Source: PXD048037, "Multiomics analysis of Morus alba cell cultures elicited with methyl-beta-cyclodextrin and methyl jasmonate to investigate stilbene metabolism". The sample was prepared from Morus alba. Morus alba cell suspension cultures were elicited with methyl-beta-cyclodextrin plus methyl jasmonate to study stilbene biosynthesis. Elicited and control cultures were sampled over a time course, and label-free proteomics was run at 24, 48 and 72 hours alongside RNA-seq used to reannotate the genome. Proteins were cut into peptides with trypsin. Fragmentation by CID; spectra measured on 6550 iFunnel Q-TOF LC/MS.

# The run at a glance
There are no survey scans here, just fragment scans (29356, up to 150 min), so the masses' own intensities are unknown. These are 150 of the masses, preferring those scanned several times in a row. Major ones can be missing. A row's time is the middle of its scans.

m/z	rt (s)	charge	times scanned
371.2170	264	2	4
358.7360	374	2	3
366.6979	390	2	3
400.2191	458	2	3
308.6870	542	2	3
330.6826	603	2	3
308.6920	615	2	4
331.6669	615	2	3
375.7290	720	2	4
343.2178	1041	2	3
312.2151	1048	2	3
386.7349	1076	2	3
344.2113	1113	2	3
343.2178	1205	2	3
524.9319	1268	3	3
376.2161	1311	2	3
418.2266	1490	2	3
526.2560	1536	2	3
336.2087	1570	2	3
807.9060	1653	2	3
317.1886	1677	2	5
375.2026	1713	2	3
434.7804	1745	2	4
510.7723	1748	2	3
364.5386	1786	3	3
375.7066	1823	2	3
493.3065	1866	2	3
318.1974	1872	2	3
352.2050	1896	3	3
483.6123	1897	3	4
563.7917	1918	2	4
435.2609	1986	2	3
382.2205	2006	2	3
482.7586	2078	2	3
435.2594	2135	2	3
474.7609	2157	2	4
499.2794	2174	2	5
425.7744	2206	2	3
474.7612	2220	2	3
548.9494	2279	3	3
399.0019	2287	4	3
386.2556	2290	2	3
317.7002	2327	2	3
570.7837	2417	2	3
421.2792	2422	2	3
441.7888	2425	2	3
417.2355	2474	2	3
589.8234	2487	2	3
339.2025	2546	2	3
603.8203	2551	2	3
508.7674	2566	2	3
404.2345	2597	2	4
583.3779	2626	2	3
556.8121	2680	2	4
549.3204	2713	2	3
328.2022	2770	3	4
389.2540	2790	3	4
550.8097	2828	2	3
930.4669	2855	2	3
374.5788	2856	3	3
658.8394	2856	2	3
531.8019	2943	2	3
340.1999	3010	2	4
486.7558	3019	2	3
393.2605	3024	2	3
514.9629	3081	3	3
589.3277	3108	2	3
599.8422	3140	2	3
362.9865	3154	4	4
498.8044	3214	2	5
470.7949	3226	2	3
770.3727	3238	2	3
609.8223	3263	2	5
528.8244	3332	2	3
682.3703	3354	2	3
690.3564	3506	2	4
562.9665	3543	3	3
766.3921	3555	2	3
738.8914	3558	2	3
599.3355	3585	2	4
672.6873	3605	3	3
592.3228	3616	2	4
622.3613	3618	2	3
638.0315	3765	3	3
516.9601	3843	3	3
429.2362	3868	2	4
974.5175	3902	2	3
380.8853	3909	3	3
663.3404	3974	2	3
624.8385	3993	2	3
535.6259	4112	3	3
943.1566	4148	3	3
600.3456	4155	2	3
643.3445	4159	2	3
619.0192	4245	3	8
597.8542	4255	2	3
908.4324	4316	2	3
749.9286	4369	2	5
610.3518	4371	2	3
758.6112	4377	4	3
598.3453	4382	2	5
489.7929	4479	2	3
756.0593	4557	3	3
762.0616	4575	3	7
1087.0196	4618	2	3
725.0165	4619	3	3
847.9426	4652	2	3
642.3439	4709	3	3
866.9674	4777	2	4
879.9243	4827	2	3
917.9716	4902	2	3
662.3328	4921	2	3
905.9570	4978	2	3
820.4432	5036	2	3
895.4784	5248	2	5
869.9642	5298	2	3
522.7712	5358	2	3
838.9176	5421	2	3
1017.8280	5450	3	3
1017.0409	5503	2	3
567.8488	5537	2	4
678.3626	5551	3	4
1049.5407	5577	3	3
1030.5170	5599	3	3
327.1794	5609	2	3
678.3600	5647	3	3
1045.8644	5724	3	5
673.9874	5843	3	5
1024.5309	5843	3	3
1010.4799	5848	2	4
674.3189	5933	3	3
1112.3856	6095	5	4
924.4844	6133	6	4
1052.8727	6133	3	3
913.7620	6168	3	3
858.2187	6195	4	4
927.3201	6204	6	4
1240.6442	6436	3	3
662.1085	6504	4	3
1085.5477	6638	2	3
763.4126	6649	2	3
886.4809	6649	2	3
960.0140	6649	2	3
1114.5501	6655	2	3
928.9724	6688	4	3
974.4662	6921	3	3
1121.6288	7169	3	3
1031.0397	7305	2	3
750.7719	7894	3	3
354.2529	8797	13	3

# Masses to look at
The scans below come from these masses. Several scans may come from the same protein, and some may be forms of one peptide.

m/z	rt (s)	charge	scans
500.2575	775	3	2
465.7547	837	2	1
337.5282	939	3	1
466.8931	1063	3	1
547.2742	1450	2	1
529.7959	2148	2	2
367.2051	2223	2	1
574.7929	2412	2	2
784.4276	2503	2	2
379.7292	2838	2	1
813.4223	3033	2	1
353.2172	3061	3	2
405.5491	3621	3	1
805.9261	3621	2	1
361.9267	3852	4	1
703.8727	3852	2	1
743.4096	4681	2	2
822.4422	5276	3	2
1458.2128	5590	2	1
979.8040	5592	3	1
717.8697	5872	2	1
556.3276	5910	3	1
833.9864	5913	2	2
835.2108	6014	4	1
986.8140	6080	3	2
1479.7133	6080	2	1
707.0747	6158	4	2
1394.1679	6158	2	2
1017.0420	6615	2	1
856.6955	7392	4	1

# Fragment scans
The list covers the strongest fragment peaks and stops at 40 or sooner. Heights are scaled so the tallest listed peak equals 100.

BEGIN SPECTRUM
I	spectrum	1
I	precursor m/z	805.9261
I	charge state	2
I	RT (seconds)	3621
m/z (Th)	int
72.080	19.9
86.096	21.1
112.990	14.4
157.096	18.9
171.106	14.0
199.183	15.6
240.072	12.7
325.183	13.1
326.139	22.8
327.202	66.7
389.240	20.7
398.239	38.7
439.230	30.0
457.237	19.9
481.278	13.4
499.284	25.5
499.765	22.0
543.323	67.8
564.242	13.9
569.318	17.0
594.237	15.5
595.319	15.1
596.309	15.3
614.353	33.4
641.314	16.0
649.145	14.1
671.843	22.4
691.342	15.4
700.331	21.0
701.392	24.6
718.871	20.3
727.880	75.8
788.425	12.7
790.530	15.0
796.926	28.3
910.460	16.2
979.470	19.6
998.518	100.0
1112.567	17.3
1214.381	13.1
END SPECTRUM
Ions assigned:
* 543.323 = y5
* 701.392 = y7 +SA
* 998.518 = y10 +PAE
* 499.765 = y10^2
* 1112.567 = y11 +N
* 727.880 = y15^2
* 157.096 = b1 +[+43.0058]-I
* 327.202 = b3 +IG
* 398.239 = b4 +A
* 499.284 = b5 +T
* 910.460 = b9
* 718.871 = y15-18^2
* 481.278 = b5-18
* 595.319 = b6-18
* 796.926 = precursor-18^2
* 86.096 = L/I immonium
Top hit: [+43.0058]-IIGATNPAESAPGTIR
Probability: 90%
Protein: Nucleoside diphosphate kinase (L484_001634, W9SL33, Morus notabilis)

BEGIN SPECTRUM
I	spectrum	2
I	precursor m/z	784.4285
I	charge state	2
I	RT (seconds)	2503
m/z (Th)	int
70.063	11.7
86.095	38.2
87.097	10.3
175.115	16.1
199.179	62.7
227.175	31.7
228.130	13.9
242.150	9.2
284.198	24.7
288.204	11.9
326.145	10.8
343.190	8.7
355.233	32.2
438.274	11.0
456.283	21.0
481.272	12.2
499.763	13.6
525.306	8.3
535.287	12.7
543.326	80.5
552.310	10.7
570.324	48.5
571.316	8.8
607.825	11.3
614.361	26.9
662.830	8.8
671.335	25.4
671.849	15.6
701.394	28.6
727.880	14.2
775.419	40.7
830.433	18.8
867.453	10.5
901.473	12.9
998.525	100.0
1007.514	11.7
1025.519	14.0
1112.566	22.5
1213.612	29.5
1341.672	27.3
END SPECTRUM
Against scan 1, this peptide measures about 43.00 Da lighter. The peaks in common include scan 1's y5, y7, y10, y10^2, y11 and y15^2. Shifted by that mass: that scan's b3 to 284.198, b5 to 456.283, b9 to 867.453.
Ions assigned:
* 288.204 = y2 +IR
* 543.326 = y5 +PGT
* 614.361 = y6 +A
* 701.394 = y7 +S
* 830.433 = y8 +E
* 901.473 = y9 +A
* 998.525 = y10 +P
* 499.763 = y10^2
* 1112.566 = y11 +N
* 1213.612 = y12 +T
* 1341.672 = y14 +GA
* 671.335 = y14^2
* 727.880 = y15^2 +I
* 227.175 = b2 +II
* 284.198 = b3 +G
* 355.233 = b4 +A
* 456.283 = b5 +T
* 570.324 = b6 +N
* 867.453 = b9 +PAE
* 1025.519 = b11 +SA
* 525.306 = y5-18
* 662.830 = y14-17^2
* 438.274 = b5-18
* 552.310 = b6-18
* 1007.514 = b11-18
* 199.179 = a2
* 775.419 = precursor-18^2
* 242.150 = internal IGA
* 70.063 = P immonium
* 86.095 = L/I immonium
Top hit: IIGATNPAESAPGTIR
Probability: 99%
Protein: Nucleoside diphosphate kinase (L484_001634, W9SL33, Morus notabilis)

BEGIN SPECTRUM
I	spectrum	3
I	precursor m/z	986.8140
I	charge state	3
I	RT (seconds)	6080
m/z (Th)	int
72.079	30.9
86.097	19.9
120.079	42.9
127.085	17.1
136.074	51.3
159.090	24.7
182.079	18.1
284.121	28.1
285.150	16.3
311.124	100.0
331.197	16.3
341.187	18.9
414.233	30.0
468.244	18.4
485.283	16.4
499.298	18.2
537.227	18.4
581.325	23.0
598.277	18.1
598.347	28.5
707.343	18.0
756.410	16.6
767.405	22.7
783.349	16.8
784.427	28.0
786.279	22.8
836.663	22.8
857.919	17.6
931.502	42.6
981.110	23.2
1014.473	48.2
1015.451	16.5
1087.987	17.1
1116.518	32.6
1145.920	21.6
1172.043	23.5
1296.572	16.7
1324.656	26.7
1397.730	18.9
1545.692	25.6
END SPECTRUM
Ions assigned:
* 311.124 = y2 +YE
* 707.343 = y5 +PWI
* 1116.518 = y9
* 1014.473 = y17^2
* 1087.987 = y18^2 +F
* 414.233 = b3 +[+43.0058]-KEI
* 598.347 = b5 +AL
* 784.427 = b6 +W
* 931.502 = b7 +F
* 857.919 = b14^2
* 1324.656 = b22^2
* 1172.043 = y19-18^2
* 284.121 = b2-17
* 468.244 = b4-17
* 581.325 = b5-17
* 767.405 = b6-17
* 1397.730 = b12-17
* 598.277 = internal PEGTVN
* 72.079 = V immonium
* 86.097 = L/I immonium
* 120.079 = F immonium
* 136.074 = Y immonium
* 159.090 = W immonium
Top hit: [+43.0058]-KEIALWFPEGTVNWQSNAHPWIYE
Probability: 20%
Alternatives: K[+43.0058]EIALWFPEGTVNWQSNAHPWIYE (confidence 20%); none of these (confidence 60%)
Localization is not certain.
Protein: Nucleoside diphosphate kinase (L484_001634, W9SL33, Morus notabilis), if the peptide is right

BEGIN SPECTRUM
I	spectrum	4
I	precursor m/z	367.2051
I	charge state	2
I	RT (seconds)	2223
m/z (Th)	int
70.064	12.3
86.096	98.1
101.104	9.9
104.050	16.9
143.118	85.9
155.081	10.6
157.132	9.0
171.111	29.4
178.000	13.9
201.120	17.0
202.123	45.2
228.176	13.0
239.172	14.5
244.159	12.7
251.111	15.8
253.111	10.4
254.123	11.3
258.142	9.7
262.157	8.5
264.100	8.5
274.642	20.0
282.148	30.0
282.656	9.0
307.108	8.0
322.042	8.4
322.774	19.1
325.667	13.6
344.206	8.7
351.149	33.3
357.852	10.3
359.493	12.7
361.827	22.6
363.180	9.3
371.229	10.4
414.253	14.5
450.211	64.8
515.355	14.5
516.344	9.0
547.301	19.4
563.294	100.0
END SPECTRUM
Ions assigned:
* 363.180 = y3 +MGR
* 450.211 = y4 +S
* 563.294 = y5 +L
* 282.148 = y5^2
* 171.111 = b2 +GI
* 371.229 = b4 +LS
* 143.118 = a2
* 86.096 = L/I immonium
* 104.050 = M immonium
Top hit: GILSMGR
Probability: 60%
Alternatives: none of these (confidence 40%)
Protein: Peptidyl-prolyl cis-trans isomerase (L484_021127, W9RC57, Morus notabilis), if the peptide is right

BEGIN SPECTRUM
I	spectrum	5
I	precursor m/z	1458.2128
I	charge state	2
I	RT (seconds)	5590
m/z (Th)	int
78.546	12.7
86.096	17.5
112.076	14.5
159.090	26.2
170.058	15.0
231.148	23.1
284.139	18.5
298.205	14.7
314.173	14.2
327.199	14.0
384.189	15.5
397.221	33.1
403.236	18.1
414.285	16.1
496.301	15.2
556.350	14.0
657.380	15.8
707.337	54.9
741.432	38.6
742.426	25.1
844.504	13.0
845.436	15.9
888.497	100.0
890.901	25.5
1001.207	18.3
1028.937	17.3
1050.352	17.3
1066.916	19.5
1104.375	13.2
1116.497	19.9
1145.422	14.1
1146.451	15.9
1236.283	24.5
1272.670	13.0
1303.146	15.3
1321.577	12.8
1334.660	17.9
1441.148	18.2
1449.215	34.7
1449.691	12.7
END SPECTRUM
Ions assigned:
* 707.337 = y5
* 1116.497 = y9
* 741.432 = b6
* 888.497 = b7 +F
* 1272.670 = b11
* 1303.146 = b22^2
* 1449.215 = precursor-18^2
* 1449.691 = precursor-17^2
* 397.221 = internal PWI
* 86.096 = L/I immonium
* 159.090 = W immonium
Top hit: KEIALWFPEGTVNWQSNAHPWIYE
Probability: 90%
Protein: Nucleoside diphosphate kinase (L484_001634, W9SL33, Morus notabilis)

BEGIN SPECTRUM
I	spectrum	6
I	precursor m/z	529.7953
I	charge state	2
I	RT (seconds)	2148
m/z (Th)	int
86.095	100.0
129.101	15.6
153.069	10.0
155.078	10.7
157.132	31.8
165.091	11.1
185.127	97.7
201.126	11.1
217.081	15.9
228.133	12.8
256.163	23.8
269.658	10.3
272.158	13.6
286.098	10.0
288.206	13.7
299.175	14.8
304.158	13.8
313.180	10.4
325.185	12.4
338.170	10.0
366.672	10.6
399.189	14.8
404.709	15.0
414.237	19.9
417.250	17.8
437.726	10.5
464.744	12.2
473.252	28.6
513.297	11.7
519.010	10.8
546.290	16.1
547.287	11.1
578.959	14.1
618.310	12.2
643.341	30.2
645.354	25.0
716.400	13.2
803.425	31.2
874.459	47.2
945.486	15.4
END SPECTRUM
Ions assigned:
* 304.158 = y2 +ER
* 417.250 = y3 +I
* 546.290 = y4 +E
* 645.354 = y5 +V
* 716.400 = y6 +A
* 803.425 = y7 +S
* 874.459 = y8 +A
* 945.486 = y9 +A
* 473.252 = y9^2
* 185.127 = b2 +LA
* 256.163 = b3 +A
* 414.237 = b5 +SA
* 513.297 = b6 +V
* 464.744 = y9-17^2
* 325.185 = b4-18
* 157.132 = a2
* 86.095 = L/I immonium
Top hit: LAASAVEIER
Probability: 99%
Protein: Peptidyl-prolyl cis-trans isomerase (L484_021127, W9RC57, Morus notabilis)

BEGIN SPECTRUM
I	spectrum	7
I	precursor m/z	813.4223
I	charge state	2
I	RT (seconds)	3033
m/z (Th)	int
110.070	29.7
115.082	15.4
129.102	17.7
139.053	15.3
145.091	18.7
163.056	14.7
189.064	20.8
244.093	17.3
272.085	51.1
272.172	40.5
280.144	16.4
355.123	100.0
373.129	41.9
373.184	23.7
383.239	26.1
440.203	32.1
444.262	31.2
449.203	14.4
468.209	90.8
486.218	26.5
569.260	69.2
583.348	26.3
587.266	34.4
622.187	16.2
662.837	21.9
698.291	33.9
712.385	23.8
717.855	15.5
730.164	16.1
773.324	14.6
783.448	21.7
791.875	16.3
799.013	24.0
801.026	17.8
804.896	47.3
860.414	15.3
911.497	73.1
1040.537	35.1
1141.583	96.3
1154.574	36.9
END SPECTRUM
Ions assigned:
* 1154.574 = y10
* 662.837 = y12^2 +AV
* 373.184 = b4
* 129.102 = y1-18
* 804.896 = precursor-17^2
Top hit: GMLAVYNSLSEEGKK
Probability: 60%
Alternatives: AAGGFGAFNIYQRPR picked at isotope +1 (confidence 10%); none of these (confidence 30%)
The fragments do not clearly separate these candidates.
Protein: Acetohydroxy-acid reductoisomerase (L484_004803, W9R9X3, Morus notabilis), if the peptide is right

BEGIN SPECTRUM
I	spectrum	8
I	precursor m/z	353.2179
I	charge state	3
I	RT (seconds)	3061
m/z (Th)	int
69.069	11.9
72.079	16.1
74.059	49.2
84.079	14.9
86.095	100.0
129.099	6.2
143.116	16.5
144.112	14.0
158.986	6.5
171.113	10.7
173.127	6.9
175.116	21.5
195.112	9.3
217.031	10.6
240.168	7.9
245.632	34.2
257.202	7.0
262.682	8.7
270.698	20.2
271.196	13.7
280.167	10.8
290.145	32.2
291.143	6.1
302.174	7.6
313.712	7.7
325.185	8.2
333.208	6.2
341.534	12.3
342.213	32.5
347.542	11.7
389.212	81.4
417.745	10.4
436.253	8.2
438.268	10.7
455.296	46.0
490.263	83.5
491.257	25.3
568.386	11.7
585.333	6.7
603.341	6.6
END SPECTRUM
Ions assigned:
* 175.116 = y1 +R
* 290.145 = y2 +D
* 389.212 = y3 +V
* 195.112 = y3^2
* 490.263 = y4 +T
* 245.632 = y4^2
* 603.341 = y5 +I
* 302.174 = y5^2
* 171.113 = b2 +GL
* 342.213 = b3 +K[+43.0058]
* 455.296 = b4 +I
* 568.386 = b5 +I
* 585.333 = y5-18
* 325.185 = b3-17
* 438.268 = b4-17
* 143.116 = a2
* 347.542 = precursor-17^3
* 72.079 = V immonium
* 74.059 = T immonium
* 86.095 = L/I immonium
Top hit: GLK[+43.0058]IITVDR
Probability: 85%
Alternatives: [+43.0058]-GLKIITVDR (confidence 5%)
Localization is not certain.
Protein: Nucleoside diphosphate kinase (L484_001634, W9SL33, Morus notabilis)

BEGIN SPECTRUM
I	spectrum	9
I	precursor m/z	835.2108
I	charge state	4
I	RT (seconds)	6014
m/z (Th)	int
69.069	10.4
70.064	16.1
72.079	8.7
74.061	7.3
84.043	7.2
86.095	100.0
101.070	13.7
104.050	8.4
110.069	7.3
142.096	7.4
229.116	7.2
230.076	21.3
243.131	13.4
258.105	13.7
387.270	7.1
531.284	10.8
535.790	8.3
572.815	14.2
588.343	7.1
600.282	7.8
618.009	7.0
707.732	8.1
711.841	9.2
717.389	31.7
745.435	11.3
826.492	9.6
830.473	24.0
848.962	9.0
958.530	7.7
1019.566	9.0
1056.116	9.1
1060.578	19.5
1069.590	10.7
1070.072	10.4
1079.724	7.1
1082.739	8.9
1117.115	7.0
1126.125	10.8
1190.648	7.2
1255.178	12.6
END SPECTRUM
Ions assigned:
* 387.270 = y3 +IVR
* 588.343 = y5 +SN
* 717.389 = y6 +E
* 830.473 = y7 +I
* 958.530 = y8 +Q
* 1069.590 = b20^2
* 1126.125 = b21^2 +L
* 1190.648 = b22^2 +E
* 1060.578 = b20-18^2
* 1117.115 = b21-18^2
* 70.064 = P immonium
* 72.079 = V immonium
* 74.061 = T immonium
* 86.095 = L/I immonium
* 101.070 = Q immonium
Top hit: VSQVHNVVLPLGLVDHDTLTLEQIESNIVR
Probability: 60%
Alternatives: none of these (confidence 40%)
Protein: chorismate synthase (L484_013413, W9RAG6, Morus notabilis), if the peptide is right

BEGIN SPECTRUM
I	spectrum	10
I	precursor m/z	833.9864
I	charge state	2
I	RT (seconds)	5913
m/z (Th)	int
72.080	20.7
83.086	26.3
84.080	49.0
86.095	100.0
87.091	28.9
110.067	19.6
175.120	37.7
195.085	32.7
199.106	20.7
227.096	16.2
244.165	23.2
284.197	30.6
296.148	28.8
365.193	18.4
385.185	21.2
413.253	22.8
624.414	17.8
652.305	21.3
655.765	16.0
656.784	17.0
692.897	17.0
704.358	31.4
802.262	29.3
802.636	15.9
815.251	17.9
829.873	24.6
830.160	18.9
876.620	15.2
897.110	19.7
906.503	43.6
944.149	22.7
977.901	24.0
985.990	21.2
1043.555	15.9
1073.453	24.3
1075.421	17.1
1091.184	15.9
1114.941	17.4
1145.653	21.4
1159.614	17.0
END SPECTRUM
Ions assigned:
* 175.120 = y1 +R
* 906.503 = y8
* 1043.555 = y9 +H
* 284.197 = b3 +GIL
* 624.414 = b7
* 1145.653 = b12
* 365.193 = internal GAVH
* 72.080 = V immonium
* 86.095 = L/I immonium
Top hit: GILLGAVHGVVESLFR
Probability: 90%
Protein: Acetohydroxy-acid reductoisomerase (L484_004803, W9R9X3, Morus notabilis)

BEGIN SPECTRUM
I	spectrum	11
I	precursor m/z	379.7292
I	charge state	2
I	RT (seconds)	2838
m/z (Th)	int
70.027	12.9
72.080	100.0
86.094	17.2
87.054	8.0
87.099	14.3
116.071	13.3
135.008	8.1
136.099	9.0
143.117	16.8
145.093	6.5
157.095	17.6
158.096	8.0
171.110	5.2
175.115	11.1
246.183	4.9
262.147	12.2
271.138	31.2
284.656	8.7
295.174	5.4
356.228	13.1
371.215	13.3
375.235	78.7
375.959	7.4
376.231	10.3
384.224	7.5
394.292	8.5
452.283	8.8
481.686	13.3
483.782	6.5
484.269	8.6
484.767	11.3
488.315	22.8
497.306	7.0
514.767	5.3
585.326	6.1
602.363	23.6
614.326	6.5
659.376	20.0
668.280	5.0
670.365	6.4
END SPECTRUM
Ions assigned:
* 175.115 = y1 +R
* 262.147 = y2 +S
* 375.235 = y3 +I
* 488.315 = y4 +I
* 602.363 = y5 +N
* 659.376 = y6 +G
* 157.095 = b2 +VG
* 271.138 = b3 +N
* 384.224 = b4 +I
* 497.306 = b5 +I
* 585.326 = y5-17
* 356.228 = a4
* 371.215 = precursor-17^2
* 72.080 = V immonium
* 86.094 = L/I immonium
* 87.054 = N immonium
Top hit: VGNIISR
Probability: 98%
Protein: Nucleoside diphosphate kinase (L484_001634, W9SL33, Morus notabilis)

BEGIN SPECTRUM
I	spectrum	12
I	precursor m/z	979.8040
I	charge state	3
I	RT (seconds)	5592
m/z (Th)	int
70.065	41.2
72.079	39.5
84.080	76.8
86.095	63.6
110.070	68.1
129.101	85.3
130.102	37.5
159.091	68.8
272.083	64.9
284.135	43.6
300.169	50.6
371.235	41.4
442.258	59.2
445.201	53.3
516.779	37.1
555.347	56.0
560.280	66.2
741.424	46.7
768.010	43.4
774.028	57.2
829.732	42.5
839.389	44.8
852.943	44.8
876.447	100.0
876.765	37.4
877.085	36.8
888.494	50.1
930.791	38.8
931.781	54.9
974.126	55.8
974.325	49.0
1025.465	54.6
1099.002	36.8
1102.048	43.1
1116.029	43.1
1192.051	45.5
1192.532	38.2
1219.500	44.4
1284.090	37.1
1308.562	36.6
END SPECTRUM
Ions assigned:
* 1025.465 = y17^2
* 1099.002 = y18^2 +F
* 1192.051 = y19^2 +W
* 1284.090 = y21^2 +AL
* 371.235 = b3 +KEI
* 442.258 = b4 +A
* 555.347 = b5 +L
* 741.424 = b6 +W
* 888.494 = b7 +F
* 1116.029 = b19^2
* 560.280 = b9-17^2
* 974.126 = precursor-17^3
* 300.169 = internal LW
* 70.065 = P immonium
* 72.079 = V immonium
* 84.080 = K-17 immonium
* 86.095 = L/I immonium
* 110.070 = H immonium
* 159.091 = W immonium
Top hit: KEIALWFPEGTVNWQSNAHPWIYE, carrying a sodium ion in place of a proton (+21.982 Da) at an undetermined site
Probability: 40%
Alternatives: none of these (confidence 60%)
Protein: Nucleoside diphosphate kinase (L484_001634, W9SL33, Morus notabilis), if the peptide is right

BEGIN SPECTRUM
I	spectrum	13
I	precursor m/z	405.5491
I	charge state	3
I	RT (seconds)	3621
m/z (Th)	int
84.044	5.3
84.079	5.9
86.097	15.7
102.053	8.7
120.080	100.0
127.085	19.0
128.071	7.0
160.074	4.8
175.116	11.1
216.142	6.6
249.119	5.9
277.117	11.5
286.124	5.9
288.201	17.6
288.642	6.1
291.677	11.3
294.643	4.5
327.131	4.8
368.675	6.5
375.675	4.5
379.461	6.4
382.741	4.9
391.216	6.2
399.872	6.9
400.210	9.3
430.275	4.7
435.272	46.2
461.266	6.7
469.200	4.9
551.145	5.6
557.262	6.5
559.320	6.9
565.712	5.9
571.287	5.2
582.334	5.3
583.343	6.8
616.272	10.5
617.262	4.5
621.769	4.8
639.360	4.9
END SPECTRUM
Ions assigned:
* 175.116 = y1 +R
* 288.201 = y2 +L
* 435.272 = y3 +F
* 582.334 = y4 +F
* 291.677 = y4^2
* 639.360 = y5 +G
* 277.117 = b2 +FE
* 288.642 = b4^2 +QK[+43.0058]
* 616.272 = b5-17
* 249.119 = a2
* 399.872 = precursor-17^3
* 84.044 = E-18 immonium
* 86.097 = L/I immonium
* 102.053 = E immonium
* 120.080 = F immonium
* 400.210 = precursor-17^3+i
Top hit: FEQK[+43.0058]GFFLR
Probability: 90%
Protein: Nucleoside diphosphate kinase (L484_001634, W9SL33, Morus notabilis)

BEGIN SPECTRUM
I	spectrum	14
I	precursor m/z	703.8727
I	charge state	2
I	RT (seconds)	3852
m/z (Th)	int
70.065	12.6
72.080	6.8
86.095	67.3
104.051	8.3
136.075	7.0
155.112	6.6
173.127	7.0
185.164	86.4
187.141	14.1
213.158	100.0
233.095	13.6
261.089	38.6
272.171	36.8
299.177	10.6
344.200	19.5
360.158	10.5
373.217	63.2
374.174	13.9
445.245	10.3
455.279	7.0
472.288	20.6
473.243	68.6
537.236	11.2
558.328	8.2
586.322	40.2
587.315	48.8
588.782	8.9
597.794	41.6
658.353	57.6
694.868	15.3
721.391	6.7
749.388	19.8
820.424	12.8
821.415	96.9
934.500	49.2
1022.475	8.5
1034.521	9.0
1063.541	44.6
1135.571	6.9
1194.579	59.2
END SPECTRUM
Ions assigned:
* 272.171 = y2 +PR
* 373.217 = y3 +T
* 472.288 = y4 +V
* 587.315 = y5 +D
* 658.353 = y6 +A
* 821.415 = y7 +Y
* 934.500 = y8 +L
* 1063.541 = y9 +E
* 1194.579 = y10 +M
* 597.794 = y10^2
* 213.158 = b2 +IV
* 344.200 = b3 +M
* 473.243 = b4 +E
* 586.322 = b5 +L
* 749.388 = b6 +Y
* 820.424 = b7 +A
* 1034.521 = b9 +DV
* 1135.571 = b10 +T
* 588.782 = y10-18^2
* 185.164 = a2
* 445.245 = a4
* 558.328 = a5
* 721.391 = a6
* 694.868 = precursor-18^2
* 233.095 = internal ME-28
* 261.089 = internal ME
* 360.158 = internal VME
* 374.174 = internal MEL
* 537.236 = internal MELY
* 70.065 = P immonium
* 72.080 = V immonium
* 86.095 = L/I immonium
* 104.051 = M immonium
* 136.075 = Y immonium
Top hit: IVMELYADVTPR
Probability: 99%
Protein: Peptidyl-prolyl cis-trans isomerase (L484_016063, W9RZB7, Morus notabilis)

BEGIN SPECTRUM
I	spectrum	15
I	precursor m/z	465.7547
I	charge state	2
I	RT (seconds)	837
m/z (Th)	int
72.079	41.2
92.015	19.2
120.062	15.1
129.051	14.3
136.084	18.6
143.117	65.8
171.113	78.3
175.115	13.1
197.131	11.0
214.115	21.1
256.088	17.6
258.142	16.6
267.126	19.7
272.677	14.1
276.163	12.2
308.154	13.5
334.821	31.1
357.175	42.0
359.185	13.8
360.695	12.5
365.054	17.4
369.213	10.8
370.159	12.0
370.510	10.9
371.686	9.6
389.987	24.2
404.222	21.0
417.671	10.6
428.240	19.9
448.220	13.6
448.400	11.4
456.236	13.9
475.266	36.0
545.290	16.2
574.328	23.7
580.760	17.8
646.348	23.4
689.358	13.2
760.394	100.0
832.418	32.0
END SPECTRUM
Ions assigned:
* 276.163 = y2 +TR
* 404.222 = y3 +Q
* 475.266 = y4 +A
* 574.328 = y5 +V
* 689.358 = y6 +D
* 760.394 = y7 +A
* 171.113 = b2 +AV
* 357.175 = b4 +AD
* 143.117 = a2
* 72.079 = V immonium
Top hit: AVADVAQTR
Probability: 99%
Protein: Protein lap1 (L484_002065, W9RS06, Morus notabilis)

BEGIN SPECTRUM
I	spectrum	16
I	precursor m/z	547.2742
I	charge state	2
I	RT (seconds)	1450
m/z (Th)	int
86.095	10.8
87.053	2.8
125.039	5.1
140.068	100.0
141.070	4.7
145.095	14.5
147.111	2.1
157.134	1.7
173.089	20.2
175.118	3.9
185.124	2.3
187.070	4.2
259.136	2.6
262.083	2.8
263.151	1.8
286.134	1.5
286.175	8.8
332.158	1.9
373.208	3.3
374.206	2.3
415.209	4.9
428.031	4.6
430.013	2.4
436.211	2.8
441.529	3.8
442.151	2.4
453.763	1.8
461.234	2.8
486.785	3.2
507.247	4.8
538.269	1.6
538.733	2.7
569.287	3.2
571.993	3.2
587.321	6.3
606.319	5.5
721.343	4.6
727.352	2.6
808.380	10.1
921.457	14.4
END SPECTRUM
Ions assigned:
* 175.118 = y1 +R
* 436.211 = y4 +SSS
* 507.247 = y5 +A
* 606.319 = y6 +V
* 721.343 = y7 +D
* 808.380 = y8 +S
* 921.457 = y9 +L
* 461.234 = y9^2
* 173.089 = b2 +TA
* 286.175 = b3 +L
* 373.208 = b4 +S
* 332.158 = y3-17
* 569.287 = b6-18
* 727.352 = b8-18
* 145.095 = a2
* 538.269 = precursor-18^2
* 86.095 = L/I immonium
Top hit: TALSDVASSSR
Probability: 90%
Protein: Protein phosphatase inhibitor 2 (L484_015766, W9RWR4, Morus notabilis)

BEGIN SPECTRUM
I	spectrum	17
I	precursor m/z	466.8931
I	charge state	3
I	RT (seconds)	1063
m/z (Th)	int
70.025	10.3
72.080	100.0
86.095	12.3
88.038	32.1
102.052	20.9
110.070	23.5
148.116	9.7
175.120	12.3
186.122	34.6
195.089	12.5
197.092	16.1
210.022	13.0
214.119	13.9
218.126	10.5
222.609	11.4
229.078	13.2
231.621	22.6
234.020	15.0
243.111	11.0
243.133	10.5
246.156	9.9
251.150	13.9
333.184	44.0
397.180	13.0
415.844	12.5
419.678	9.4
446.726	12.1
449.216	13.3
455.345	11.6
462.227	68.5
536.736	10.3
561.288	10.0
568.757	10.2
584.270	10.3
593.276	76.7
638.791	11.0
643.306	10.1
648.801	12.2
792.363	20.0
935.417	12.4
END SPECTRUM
Ions assigned:
* 175.120 = y1 +R
* 246.156 = y2 +A
* 333.184 = y3 +S
* 462.227 = y4 +E
* 231.621 = y4^2
* 561.288 = y5 +V
* 935.417 = y9
* 536.736 = y10^2 +H
* 593.276 = y11^2 +I
* 214.119 = b2 +NV
* 584.270 = y11-18^2
* 197.092 = b2-17
* 568.757 = b11-17^2
* 186.122 = a2
* 195.089 = internal HG
* 251.150 = internal IH
* 72.080 = V immonium
* 86.095 = L/I immonium
* 88.038 = D immonium
* 110.070 = H immonium
Top hit: NVIHGSDS[+27.9949]VESAR
Probability: 45%
Alternatives: NVIHGS[+27.9949]DSVESAR (confidence 40%); none of these (confidence 15%)
Localization is not certain.
Protein: Nucleoside diphosphate kinase (L484_001634, W9SL33, Morus notabilis)

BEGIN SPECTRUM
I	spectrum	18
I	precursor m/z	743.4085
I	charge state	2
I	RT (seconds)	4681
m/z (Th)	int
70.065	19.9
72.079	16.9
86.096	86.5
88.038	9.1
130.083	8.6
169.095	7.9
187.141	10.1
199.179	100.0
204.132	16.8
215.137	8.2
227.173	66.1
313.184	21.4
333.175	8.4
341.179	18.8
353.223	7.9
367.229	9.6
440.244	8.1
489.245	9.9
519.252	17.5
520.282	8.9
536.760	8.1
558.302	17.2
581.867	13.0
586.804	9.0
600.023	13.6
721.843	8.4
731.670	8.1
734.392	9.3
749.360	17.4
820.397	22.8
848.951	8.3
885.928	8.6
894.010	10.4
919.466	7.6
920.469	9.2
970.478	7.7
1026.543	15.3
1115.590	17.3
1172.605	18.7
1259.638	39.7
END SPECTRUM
Ions assigned:
* 204.132 = y2 +GK
* 333.175 = y3 +E
* 519.252 = y4 +W
* 749.360 = y6 +MV
* 820.397 = y7 +A
* 919.466 = y8 +V
* 1115.590 = y10 +PV
* 558.302 = y10^2
* 1172.605 = y11 +G
* 586.804 = y11^2
* 1259.638 = y12 +S
* 227.173 = b2 +II
* 130.083 = y1-17
* 199.179 = a2
* 734.392 = precursor-18^2
* 341.179 = internal SGPV
* 367.229 = internal PVVA
* 70.065 = P immonium
* 72.079 = V immonium
* 86.096 = L/I immonium
Top hit: IISGPVVAMVWEGK
Probability: 99%
Protein: Nucleoside diphosphate kinase (L484_001634, W9SL33, Morus notabilis)

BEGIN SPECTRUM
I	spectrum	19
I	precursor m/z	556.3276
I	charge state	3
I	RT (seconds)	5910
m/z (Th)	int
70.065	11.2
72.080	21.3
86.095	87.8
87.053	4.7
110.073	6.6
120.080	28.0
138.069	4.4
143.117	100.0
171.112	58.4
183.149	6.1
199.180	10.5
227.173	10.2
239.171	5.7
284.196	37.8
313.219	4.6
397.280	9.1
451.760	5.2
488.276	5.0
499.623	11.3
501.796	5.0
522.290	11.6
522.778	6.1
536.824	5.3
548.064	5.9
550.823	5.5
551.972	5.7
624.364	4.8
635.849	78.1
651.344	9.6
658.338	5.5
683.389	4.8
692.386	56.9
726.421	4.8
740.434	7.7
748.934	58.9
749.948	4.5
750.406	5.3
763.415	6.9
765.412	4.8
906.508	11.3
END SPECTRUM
Ions assigned:
* 651.344 = y5
* 750.406 = y6 +V
* 906.508 = y8 +GV
* 522.290 = y9^2 +H
* 635.849 = y12^2 +GAV
* 692.386 = y13^2 +L
* 748.934 = y14^2 +L
* 499.623 = y14^3
* 171.112 = b2 +GI
* 284.196 = b3 +L
* 397.280 = b4 +L
* 683.389 = y13-18^2
* 740.434 = y14-17^2
* 143.117 = a2
* 199.180 = internal IL-28
* 227.173 = internal IL
* 72.080 = V immonium
* 86.095 = L/I immonium
* 110.073 = H immonium
* 120.080 = F immonium
Top hit: GILLGAVHGVVESLFR
Probability: 90%
Protein: Acetohydroxy-acid reductoisomerase (L484_004803, W9R9X3, Morus notabilis)

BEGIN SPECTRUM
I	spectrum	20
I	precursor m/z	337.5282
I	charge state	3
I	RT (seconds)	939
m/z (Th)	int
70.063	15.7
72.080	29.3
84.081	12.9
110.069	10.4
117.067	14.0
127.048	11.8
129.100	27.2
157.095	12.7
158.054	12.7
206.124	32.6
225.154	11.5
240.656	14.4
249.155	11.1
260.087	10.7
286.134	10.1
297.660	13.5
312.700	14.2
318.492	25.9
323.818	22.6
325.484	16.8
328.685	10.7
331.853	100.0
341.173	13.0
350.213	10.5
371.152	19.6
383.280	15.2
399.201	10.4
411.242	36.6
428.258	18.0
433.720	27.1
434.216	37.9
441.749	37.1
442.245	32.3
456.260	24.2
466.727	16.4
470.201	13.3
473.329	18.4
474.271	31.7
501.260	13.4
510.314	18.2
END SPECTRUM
Ions assigned:
* 411.242 = y3 +HVR
* 206.124 = y3^2
* 510.314 = y4 +V
* 501.260 = b5
* 371.152 = b4-17
* 331.853 = precursor-17^3
* 260.087 = internal GSD
* 350.213 = internal LVH
* 72.080 = V immonium
* 84.081 = K-17 immonium
* 110.069 = H immonium
Top hit: KGSDLVHVR
Probability: 90%
Protein: Pyruvate kinase (L484_023055, W9RLI9, Morus notabilis)

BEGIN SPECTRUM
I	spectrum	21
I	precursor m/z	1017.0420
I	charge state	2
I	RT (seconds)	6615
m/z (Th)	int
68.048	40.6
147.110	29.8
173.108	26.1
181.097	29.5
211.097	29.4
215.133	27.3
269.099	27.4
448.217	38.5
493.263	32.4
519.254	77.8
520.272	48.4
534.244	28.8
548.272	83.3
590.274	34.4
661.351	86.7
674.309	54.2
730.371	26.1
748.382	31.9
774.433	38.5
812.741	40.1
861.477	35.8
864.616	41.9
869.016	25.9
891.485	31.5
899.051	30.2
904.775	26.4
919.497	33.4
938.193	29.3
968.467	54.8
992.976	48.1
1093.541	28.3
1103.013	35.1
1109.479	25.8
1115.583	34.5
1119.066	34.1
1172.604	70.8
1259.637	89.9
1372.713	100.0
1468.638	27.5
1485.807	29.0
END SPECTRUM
Relative to scan 18, the neutral mass is about 547.27 Da heavier. Shared peaks include scan 18's y4, y10, y11 and y12. Moved by the same mass: scan 18's b2 to 774.433 (b7 here).
Ions assigned:
* 147.110 = y1 +K
* 519.254 = y4 +WEG
* 1115.583 = y10
* 1172.604 = y11 +G
* 1259.637 = y12 +S
* 1372.713 = y13 +I
* 1485.807 = y14 +I
* 548.272 = b5
* 661.351 = b6 +I
* 774.433 = b7 +I
* 861.477 = b8 +S
* 520.272 = a5
Top hit: GLVDYIISGPVVAMVWEGK
Probability: 90%
Protein: Nucleoside diphosphate kinase (L484_001634, W9SL33, Morus notabilis)

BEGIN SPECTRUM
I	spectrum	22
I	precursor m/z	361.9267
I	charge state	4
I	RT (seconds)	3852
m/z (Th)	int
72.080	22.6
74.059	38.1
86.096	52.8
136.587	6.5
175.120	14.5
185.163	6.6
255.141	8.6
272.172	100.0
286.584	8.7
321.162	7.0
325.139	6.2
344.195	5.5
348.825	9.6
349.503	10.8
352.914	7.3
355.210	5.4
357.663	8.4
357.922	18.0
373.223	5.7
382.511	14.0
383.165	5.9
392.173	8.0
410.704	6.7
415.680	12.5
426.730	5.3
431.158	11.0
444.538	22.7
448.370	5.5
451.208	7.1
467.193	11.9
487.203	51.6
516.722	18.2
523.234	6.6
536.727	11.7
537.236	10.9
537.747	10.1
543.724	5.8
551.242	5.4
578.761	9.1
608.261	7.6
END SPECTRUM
Ions assigned: nothing assigned
Top hit: no reliable match

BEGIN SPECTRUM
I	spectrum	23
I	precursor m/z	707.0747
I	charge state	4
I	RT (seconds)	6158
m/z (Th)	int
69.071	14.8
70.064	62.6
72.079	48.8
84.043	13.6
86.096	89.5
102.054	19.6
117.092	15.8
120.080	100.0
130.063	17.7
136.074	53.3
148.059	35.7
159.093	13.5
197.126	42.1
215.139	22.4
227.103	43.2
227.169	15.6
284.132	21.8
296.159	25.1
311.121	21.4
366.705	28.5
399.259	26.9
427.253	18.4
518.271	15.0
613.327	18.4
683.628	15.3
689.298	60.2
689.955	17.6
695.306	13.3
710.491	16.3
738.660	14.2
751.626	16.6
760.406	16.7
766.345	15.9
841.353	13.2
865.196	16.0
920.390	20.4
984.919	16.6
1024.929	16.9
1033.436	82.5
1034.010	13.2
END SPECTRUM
Ions assigned: nothing assigned
Top hit: unassigned

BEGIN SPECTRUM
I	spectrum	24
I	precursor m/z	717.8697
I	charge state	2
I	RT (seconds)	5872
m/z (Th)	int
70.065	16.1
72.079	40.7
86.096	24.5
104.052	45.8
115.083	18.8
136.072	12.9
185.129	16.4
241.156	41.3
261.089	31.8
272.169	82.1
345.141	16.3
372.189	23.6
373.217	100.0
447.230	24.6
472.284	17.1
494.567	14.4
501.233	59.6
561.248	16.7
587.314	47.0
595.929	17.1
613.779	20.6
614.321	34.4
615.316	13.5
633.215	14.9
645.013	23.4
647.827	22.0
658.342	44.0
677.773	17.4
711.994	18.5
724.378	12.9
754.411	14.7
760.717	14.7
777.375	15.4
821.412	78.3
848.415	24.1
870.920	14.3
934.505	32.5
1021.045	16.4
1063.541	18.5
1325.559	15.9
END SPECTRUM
Against scan 14, this peptide measures about 27.99 Da heavier. Recurring here: scan 14's y2, y3, y4, y5, y6, y7, y8 and y9. Shifted by that mass: that scan's b2 to 241.156, b3 to 372.189, b4 to 501.233, b5 to 614.321, b6 to 777.375.
Ions assigned:
* 272.169 = y2 +PR
* 373.217 = y3 +T
* 472.284 = y4 +V
* 587.314 = y5 +D
* 658.342 = y6 +A
* 821.412 = y7 +Y
* 934.505 = y8 +L
* 1063.541 = y9 +E
* 241.156 = b2 +[+27.9949]-IV
* 372.189 = b3 +M
* 501.233 = b4 +E
* 614.321 = b5 +L
* 777.375 = b6 +Y
* 848.415 = b7 +A
* 261.089 = internal ME
* 70.065 = P immonium
* 72.079 = V immonium
* 86.096 = L/I immonium
* 104.052 = M immonium
* 136.072 = Y immonium
Top hit: [+27.9949]-IVMELYADVTPR
Probability: 90%
Protein: Peptidyl-prolyl cis-trans isomerase (L484_016063, W9RZB7, Morus notabilis)

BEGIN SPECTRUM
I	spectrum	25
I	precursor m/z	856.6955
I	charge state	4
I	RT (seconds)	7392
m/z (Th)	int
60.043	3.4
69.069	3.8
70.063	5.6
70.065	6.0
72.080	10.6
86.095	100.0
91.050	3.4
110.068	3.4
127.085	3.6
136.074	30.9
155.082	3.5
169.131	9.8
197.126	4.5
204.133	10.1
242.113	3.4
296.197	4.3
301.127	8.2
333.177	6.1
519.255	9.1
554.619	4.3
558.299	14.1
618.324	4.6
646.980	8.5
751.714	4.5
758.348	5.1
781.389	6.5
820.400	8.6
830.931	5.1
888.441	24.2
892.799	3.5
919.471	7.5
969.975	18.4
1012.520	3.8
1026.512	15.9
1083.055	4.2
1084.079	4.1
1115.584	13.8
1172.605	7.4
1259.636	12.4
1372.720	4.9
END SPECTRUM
Compared with scan 21, this peptide measures about 1390.68 Da heavier. Shared peaks include scan 21's y4, y10, y11, y12 and y13.
Ions assigned:
* 204.133 = y2 +GK
* 333.177 = y3 +E
* 519.255 = y4 +W
* 618.324 = y5 +V
* 820.400 = y7 +AM
* 919.471 = y8 +V
* 1115.584 = y10 +PV
* 558.299 = y10^2
* 1172.605 = y11 +G
* 1259.636 = y12 +S
* 1372.720 = y13 +I
* 301.127 = b2 +HY
* 758.348 = b7
* 781.389 = b14^2
* 830.931 = b15^2 +V
* 888.441 = b16^2 +D
* 969.975 = b17^2 +Y
* 646.980 = b17^3
* 1026.512 = b18^2 +I
* 1083.055 = b19^2 +I
* 127.085 = internal GP-28
* 155.082 = internal GP
* 242.113 = internal SGP
* 296.197 = internal PVV
* 70.065 = P immonium
* 72.080 = V immonium
* 86.095 = L/I immonium
* 136.074 = Y immonium
Top hit: HYADLSAKPFFNGLVDYIISGPVVAMVWEGK
Probability: 99%
Protein: Nucleoside diphosphate kinase (L484_001634, W9SL33, Morus notabilis)

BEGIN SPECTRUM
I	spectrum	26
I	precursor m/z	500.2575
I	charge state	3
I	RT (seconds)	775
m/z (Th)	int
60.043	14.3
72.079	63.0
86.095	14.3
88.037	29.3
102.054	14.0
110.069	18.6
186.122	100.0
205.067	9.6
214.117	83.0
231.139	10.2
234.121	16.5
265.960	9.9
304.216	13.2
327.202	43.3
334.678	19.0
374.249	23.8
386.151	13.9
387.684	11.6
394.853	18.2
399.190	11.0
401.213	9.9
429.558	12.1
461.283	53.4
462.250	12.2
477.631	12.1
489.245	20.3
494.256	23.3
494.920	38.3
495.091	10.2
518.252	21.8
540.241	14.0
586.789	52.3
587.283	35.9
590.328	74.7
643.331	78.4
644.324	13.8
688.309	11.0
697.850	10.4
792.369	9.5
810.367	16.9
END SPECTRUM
Ions assigned:
* 374.249 = y3 +ARK
* 461.283 = y4 +S
* 590.328 = y5 +E
* 518.252 = y10^2
* 586.789 = y11^2 +H
* 643.331 = y12^2 +I
* 214.117 = b2 +NV
* 327.202 = b3 +I
* 810.367 = b8
* 792.369 = b8-18
* 186.122 = a2
* 494.256 = precursor-18^3
* 60.043 = S immonium
* 72.079 = V immonium
* 86.095 = L/I immonium
* 102.054 = E immonium
* 110.069 = H immonium
Top hit: NVIHGSDSVESARK
Probability: 99%
Protein: Nucleoside diphosphate kinase (L484_001634, W9SL33, Morus notabilis)

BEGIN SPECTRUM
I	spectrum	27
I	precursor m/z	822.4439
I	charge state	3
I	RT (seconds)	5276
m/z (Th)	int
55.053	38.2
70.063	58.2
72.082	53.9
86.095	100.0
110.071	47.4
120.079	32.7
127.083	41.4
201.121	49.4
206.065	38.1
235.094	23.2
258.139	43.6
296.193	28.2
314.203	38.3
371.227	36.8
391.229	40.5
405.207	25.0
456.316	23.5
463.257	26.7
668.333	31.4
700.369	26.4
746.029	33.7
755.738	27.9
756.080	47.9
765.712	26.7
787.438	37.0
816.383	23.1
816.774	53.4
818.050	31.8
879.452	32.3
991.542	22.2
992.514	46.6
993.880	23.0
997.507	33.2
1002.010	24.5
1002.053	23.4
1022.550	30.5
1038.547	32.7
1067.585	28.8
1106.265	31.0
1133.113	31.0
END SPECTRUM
Ions assigned:
* 391.229 = y3 +FPK
* 879.452 = y16^2
* 1133.113 = y21^2
* 201.121 = b2 +SI
* 314.203 = b3 +L
* 371.227 = b4 +G
* 787.438 = b15^2
* 296.193 = b3-18
* 816.774 = precursor-17^3
* 258.139 = internal GLS
* 70.063 = P immonium
* 86.095 = L/I immonium
* 110.071 = H immonium
* 120.079 = F immonium
Top hit: SILGLSHGFLLGHLQSEGLDFPK
Probability: 55%
Alternatives: none of these (confidence 45%)
Protein: Acetohydroxy-acid reductoisomerase (L484_004803, W9R9X3, Morus notabilis), if the peptide is right

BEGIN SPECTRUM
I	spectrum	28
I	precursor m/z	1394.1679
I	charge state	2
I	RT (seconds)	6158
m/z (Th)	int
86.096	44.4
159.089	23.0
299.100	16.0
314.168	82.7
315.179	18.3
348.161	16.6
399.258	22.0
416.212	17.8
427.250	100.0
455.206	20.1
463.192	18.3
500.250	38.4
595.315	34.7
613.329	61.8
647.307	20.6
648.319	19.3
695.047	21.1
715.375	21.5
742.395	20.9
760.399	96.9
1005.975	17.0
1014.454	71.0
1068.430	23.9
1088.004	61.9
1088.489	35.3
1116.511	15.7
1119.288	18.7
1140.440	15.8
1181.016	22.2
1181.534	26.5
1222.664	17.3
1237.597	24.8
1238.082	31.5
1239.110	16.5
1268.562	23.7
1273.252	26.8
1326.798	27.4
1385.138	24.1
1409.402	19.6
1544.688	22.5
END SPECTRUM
Relative to scan 5, the neutral mass is about 128.09 Da lighter. The peaks in common include that scan's y9. Shifted by that mass, divided by the ion's charge: that scan's b6 to 613.329 (b5 here), b7 to 760.399 (b6 here), b22^2 to 1239.110 (b21^2 here).
Ions assigned:
* 1116.511 = y9
* 1544.688 = y12 +NWQ
* 1014.454 = y17^2
* 1088.004 = y18^2 +F
* 1181.016 = y19^2 +W
* 1237.597 = y20^2 +L
* 314.168 = b3 +EIA
* 427.250 = b4 +L
* 613.329 = b5 +W
* 760.399 = b6 +F
* 1239.110 = b21^2
* 595.315 = b5-18
* 742.395 = b6-18
* 399.258 = a4
* 1385.138 = precursor-18^2
* 86.096 = L/I immonium
* 159.089 = W immonium
Top hit: EIALWFPEGTVNWQSNAHPWIYE
Probability: 90%
Protein: Nucleoside diphosphate kinase (L484_001634, W9SL33, Morus notabilis)

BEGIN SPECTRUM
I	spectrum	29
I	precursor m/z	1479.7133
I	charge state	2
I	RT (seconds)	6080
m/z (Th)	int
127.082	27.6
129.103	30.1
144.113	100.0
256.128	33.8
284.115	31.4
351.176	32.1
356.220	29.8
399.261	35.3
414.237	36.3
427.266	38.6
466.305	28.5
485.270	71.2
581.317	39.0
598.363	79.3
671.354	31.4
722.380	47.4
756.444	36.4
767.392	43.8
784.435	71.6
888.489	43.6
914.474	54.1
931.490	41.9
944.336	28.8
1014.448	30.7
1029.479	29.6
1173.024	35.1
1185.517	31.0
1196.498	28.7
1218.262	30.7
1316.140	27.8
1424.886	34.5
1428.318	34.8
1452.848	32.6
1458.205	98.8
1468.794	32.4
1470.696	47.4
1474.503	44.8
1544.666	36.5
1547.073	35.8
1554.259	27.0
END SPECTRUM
Ions assigned:
* 1029.479 = y8
* 1544.666 = y12
* 1014.448 = y17^2
* 414.237 = b3 +K[+43.0058]EI
* 485.270 = b4 +A
* 598.363 = b5 +L
* 784.435 = b6 +W
* 931.490 = b7 +F
* 914.474 = b7-17
* 1316.140 = b22-17^2
* 144.113 = a1
* 756.444 = a6
* 1470.696 = precursor-18^2
Top hit: K[+43.0058]EIALWFPEGTVNWQSNAHPWIYE
Probability: 40%
Alternatives: none of these (confidence 60%)
Protein: Nucleoside diphosphate kinase (L484_001634, W9SL33, Morus notabilis), if the peptide is right

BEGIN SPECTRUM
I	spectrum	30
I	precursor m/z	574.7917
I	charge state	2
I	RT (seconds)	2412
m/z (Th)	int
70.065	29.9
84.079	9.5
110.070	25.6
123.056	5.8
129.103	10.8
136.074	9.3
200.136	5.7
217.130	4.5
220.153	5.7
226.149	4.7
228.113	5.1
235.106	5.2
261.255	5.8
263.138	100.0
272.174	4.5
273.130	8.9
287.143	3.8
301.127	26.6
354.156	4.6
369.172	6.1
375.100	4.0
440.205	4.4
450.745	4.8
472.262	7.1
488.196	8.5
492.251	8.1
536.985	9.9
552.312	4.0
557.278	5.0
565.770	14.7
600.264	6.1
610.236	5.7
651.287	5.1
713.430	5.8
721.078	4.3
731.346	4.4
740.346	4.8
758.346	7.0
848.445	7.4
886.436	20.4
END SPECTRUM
Ions assigned:
* 263.138 = y2 +PF
* 848.445 = y8
* 301.127 = b2 +HY
* 600.264 = b5 +ADL
* 758.346 = b7 +SA
* 886.436 = b8 +K
* 492.251 = b9^2 +P
* 354.156 = b3-18
* 273.130 = a2
* 235.106 = internal YA
* 70.065 = P immonium
* 84.079 = K-17 immonium
* 110.070 = H immonium
* 136.074 = Y immonium
Top hit: HYADLSAKPF
Probability: 60%
Alternatives: none of these (confidence 40%)
Protein: Nucleoside diphosphate kinase (L484_001634, W9SL33, Morus notabilis), if the peptide is right

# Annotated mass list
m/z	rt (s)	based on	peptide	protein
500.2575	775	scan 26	NVIHGSDSVESARK	Nucleoside diphosphate kinase (W9SL33)
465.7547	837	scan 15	AVADVAQTR	Protein lap1 (W9RS06)
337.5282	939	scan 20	KGSDLVHVR	Pyruvate kinase (W9RLI9)
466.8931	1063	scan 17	NVIHGSDS[+27.9949]VESAR (site uncertain)	Nucleoside diphosphate kinase (W9SL33)
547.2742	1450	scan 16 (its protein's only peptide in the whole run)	TALSDVASSSR	Protein phosphatase inhibitor 2 (W9RWR4) (rests on one peptide)
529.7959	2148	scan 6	LAASAVEIER	Peptidyl-prolyl cis-trans isomerase (W9RC57)
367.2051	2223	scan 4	GILSMGR (uncertain)	Peptidyl-prolyl cis-trans isomerase (W9RC57), if the peptide is right
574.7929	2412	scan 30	HYADLSAKPF (uncertain)	Nucleoside diphosphate kinase (W9SL33), if the peptide is right
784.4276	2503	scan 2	IIGATNPAESAPGTIR	Nucleoside diphosphate kinase (W9SL33)
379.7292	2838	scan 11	VGNIISR	Nucleoside diphosphate kinase (W9SL33)
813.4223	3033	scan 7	GMLAVYNSLSEEGKK (uncertain)	Acetohydroxy-acid reductoisomerase (W9R9X3), if the peptide is right
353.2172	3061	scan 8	GLK[+43.0058]IITVDR (site uncertain)	Nucleoside diphosphate kinase (W9SL33)
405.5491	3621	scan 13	FEQK[+43.0058]GFFLR	Nucleoside diphosphate kinase (W9SL33)
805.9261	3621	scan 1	[+43.0058]-IIGATNPAESAPGTIR	Nucleoside diphosphate kinase (W9SL33)
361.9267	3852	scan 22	not assigned	-
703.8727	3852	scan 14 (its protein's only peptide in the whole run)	IVMELYADVTPR	Peptidyl-prolyl cis-trans isomerase (W9RZB7) (rests on one peptide)
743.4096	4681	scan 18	IISGPVVAMVWEGK	Nucleoside diphosphate kinase (W9SL33)
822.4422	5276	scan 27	SILGLSHGFLLGHLQSEGLDFPK (uncertain)	Acetohydroxy-acid reductoisomerase (W9R9X3), if the peptide is right
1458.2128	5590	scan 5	KEIALWFPEGTVNWQSNAHPWIYE	Nucleoside diphosphate kinase (W9SL33)
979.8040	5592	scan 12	KEIALWFPEGTVNWQSNAHPWIYE + a sodium ion in place of a proton (+21.982 Da) (site open) (only a guess)	Nucleoside diphosphate kinase (W9SL33), if the peptide is right
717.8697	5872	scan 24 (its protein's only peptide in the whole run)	[+27.9949]-IVMELYADVTPR	Peptidyl-prolyl cis-trans isomerase (W9RZB7) (rests on one peptide)
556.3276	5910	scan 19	GILLGAVHGVVESLFR	Acetohydroxy-acid reductoisomerase (W9R9X3)
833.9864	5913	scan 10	GILLGAVHGVVESLFR	Acetohydroxy-acid reductoisomerase (W9R9X3)
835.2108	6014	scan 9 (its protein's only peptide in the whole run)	VSQVHNVVLPLGLVDHDTLTLEQIESNIVR (uncertain)	chorismate synthase (W9RAG6), if the peptide is right (rests on one peptide)
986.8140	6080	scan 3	[+43.0058]-KEIALWFPEGTVNWQSNAHPWIYE (only a guess)	Nucleoside diphosphate kinase (W9SL33), if the peptide is right
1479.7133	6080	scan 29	K[+43.0058]EIALWFPEGTVNWQSNAHPWIYE (only a guess)	Nucleoside diphosphate kinase (W9SL33), if the peptide is right
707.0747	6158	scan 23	not assigned	-
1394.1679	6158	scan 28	EIALWFPEGTVNWQSNAHPWIYE	Nucleoside diphosphate kinase (W9SL33)
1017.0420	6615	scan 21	GLVDYIISGPVVAMVWEGK	Nucleoside diphosphate kinase (W9SL33)
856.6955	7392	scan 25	HYADLSAKPFFNGLVDYIISGPVVAMVWEGK	Nucleoside diphosphate kinase (W9SL33)

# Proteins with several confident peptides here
- Scans 1, 2, 5, 8, 11, 13, 17, 18, 21, 25, 26 and 28: 11 peptides of Nucleoside diphosphate kinase (L484_001634, W9SL33, Morus notabilis). These scans cover residues 18-42, 48-78, 87-102 and 112-148 of its 148 residues. Scans 3, 12, 29 and 30 may belong here too.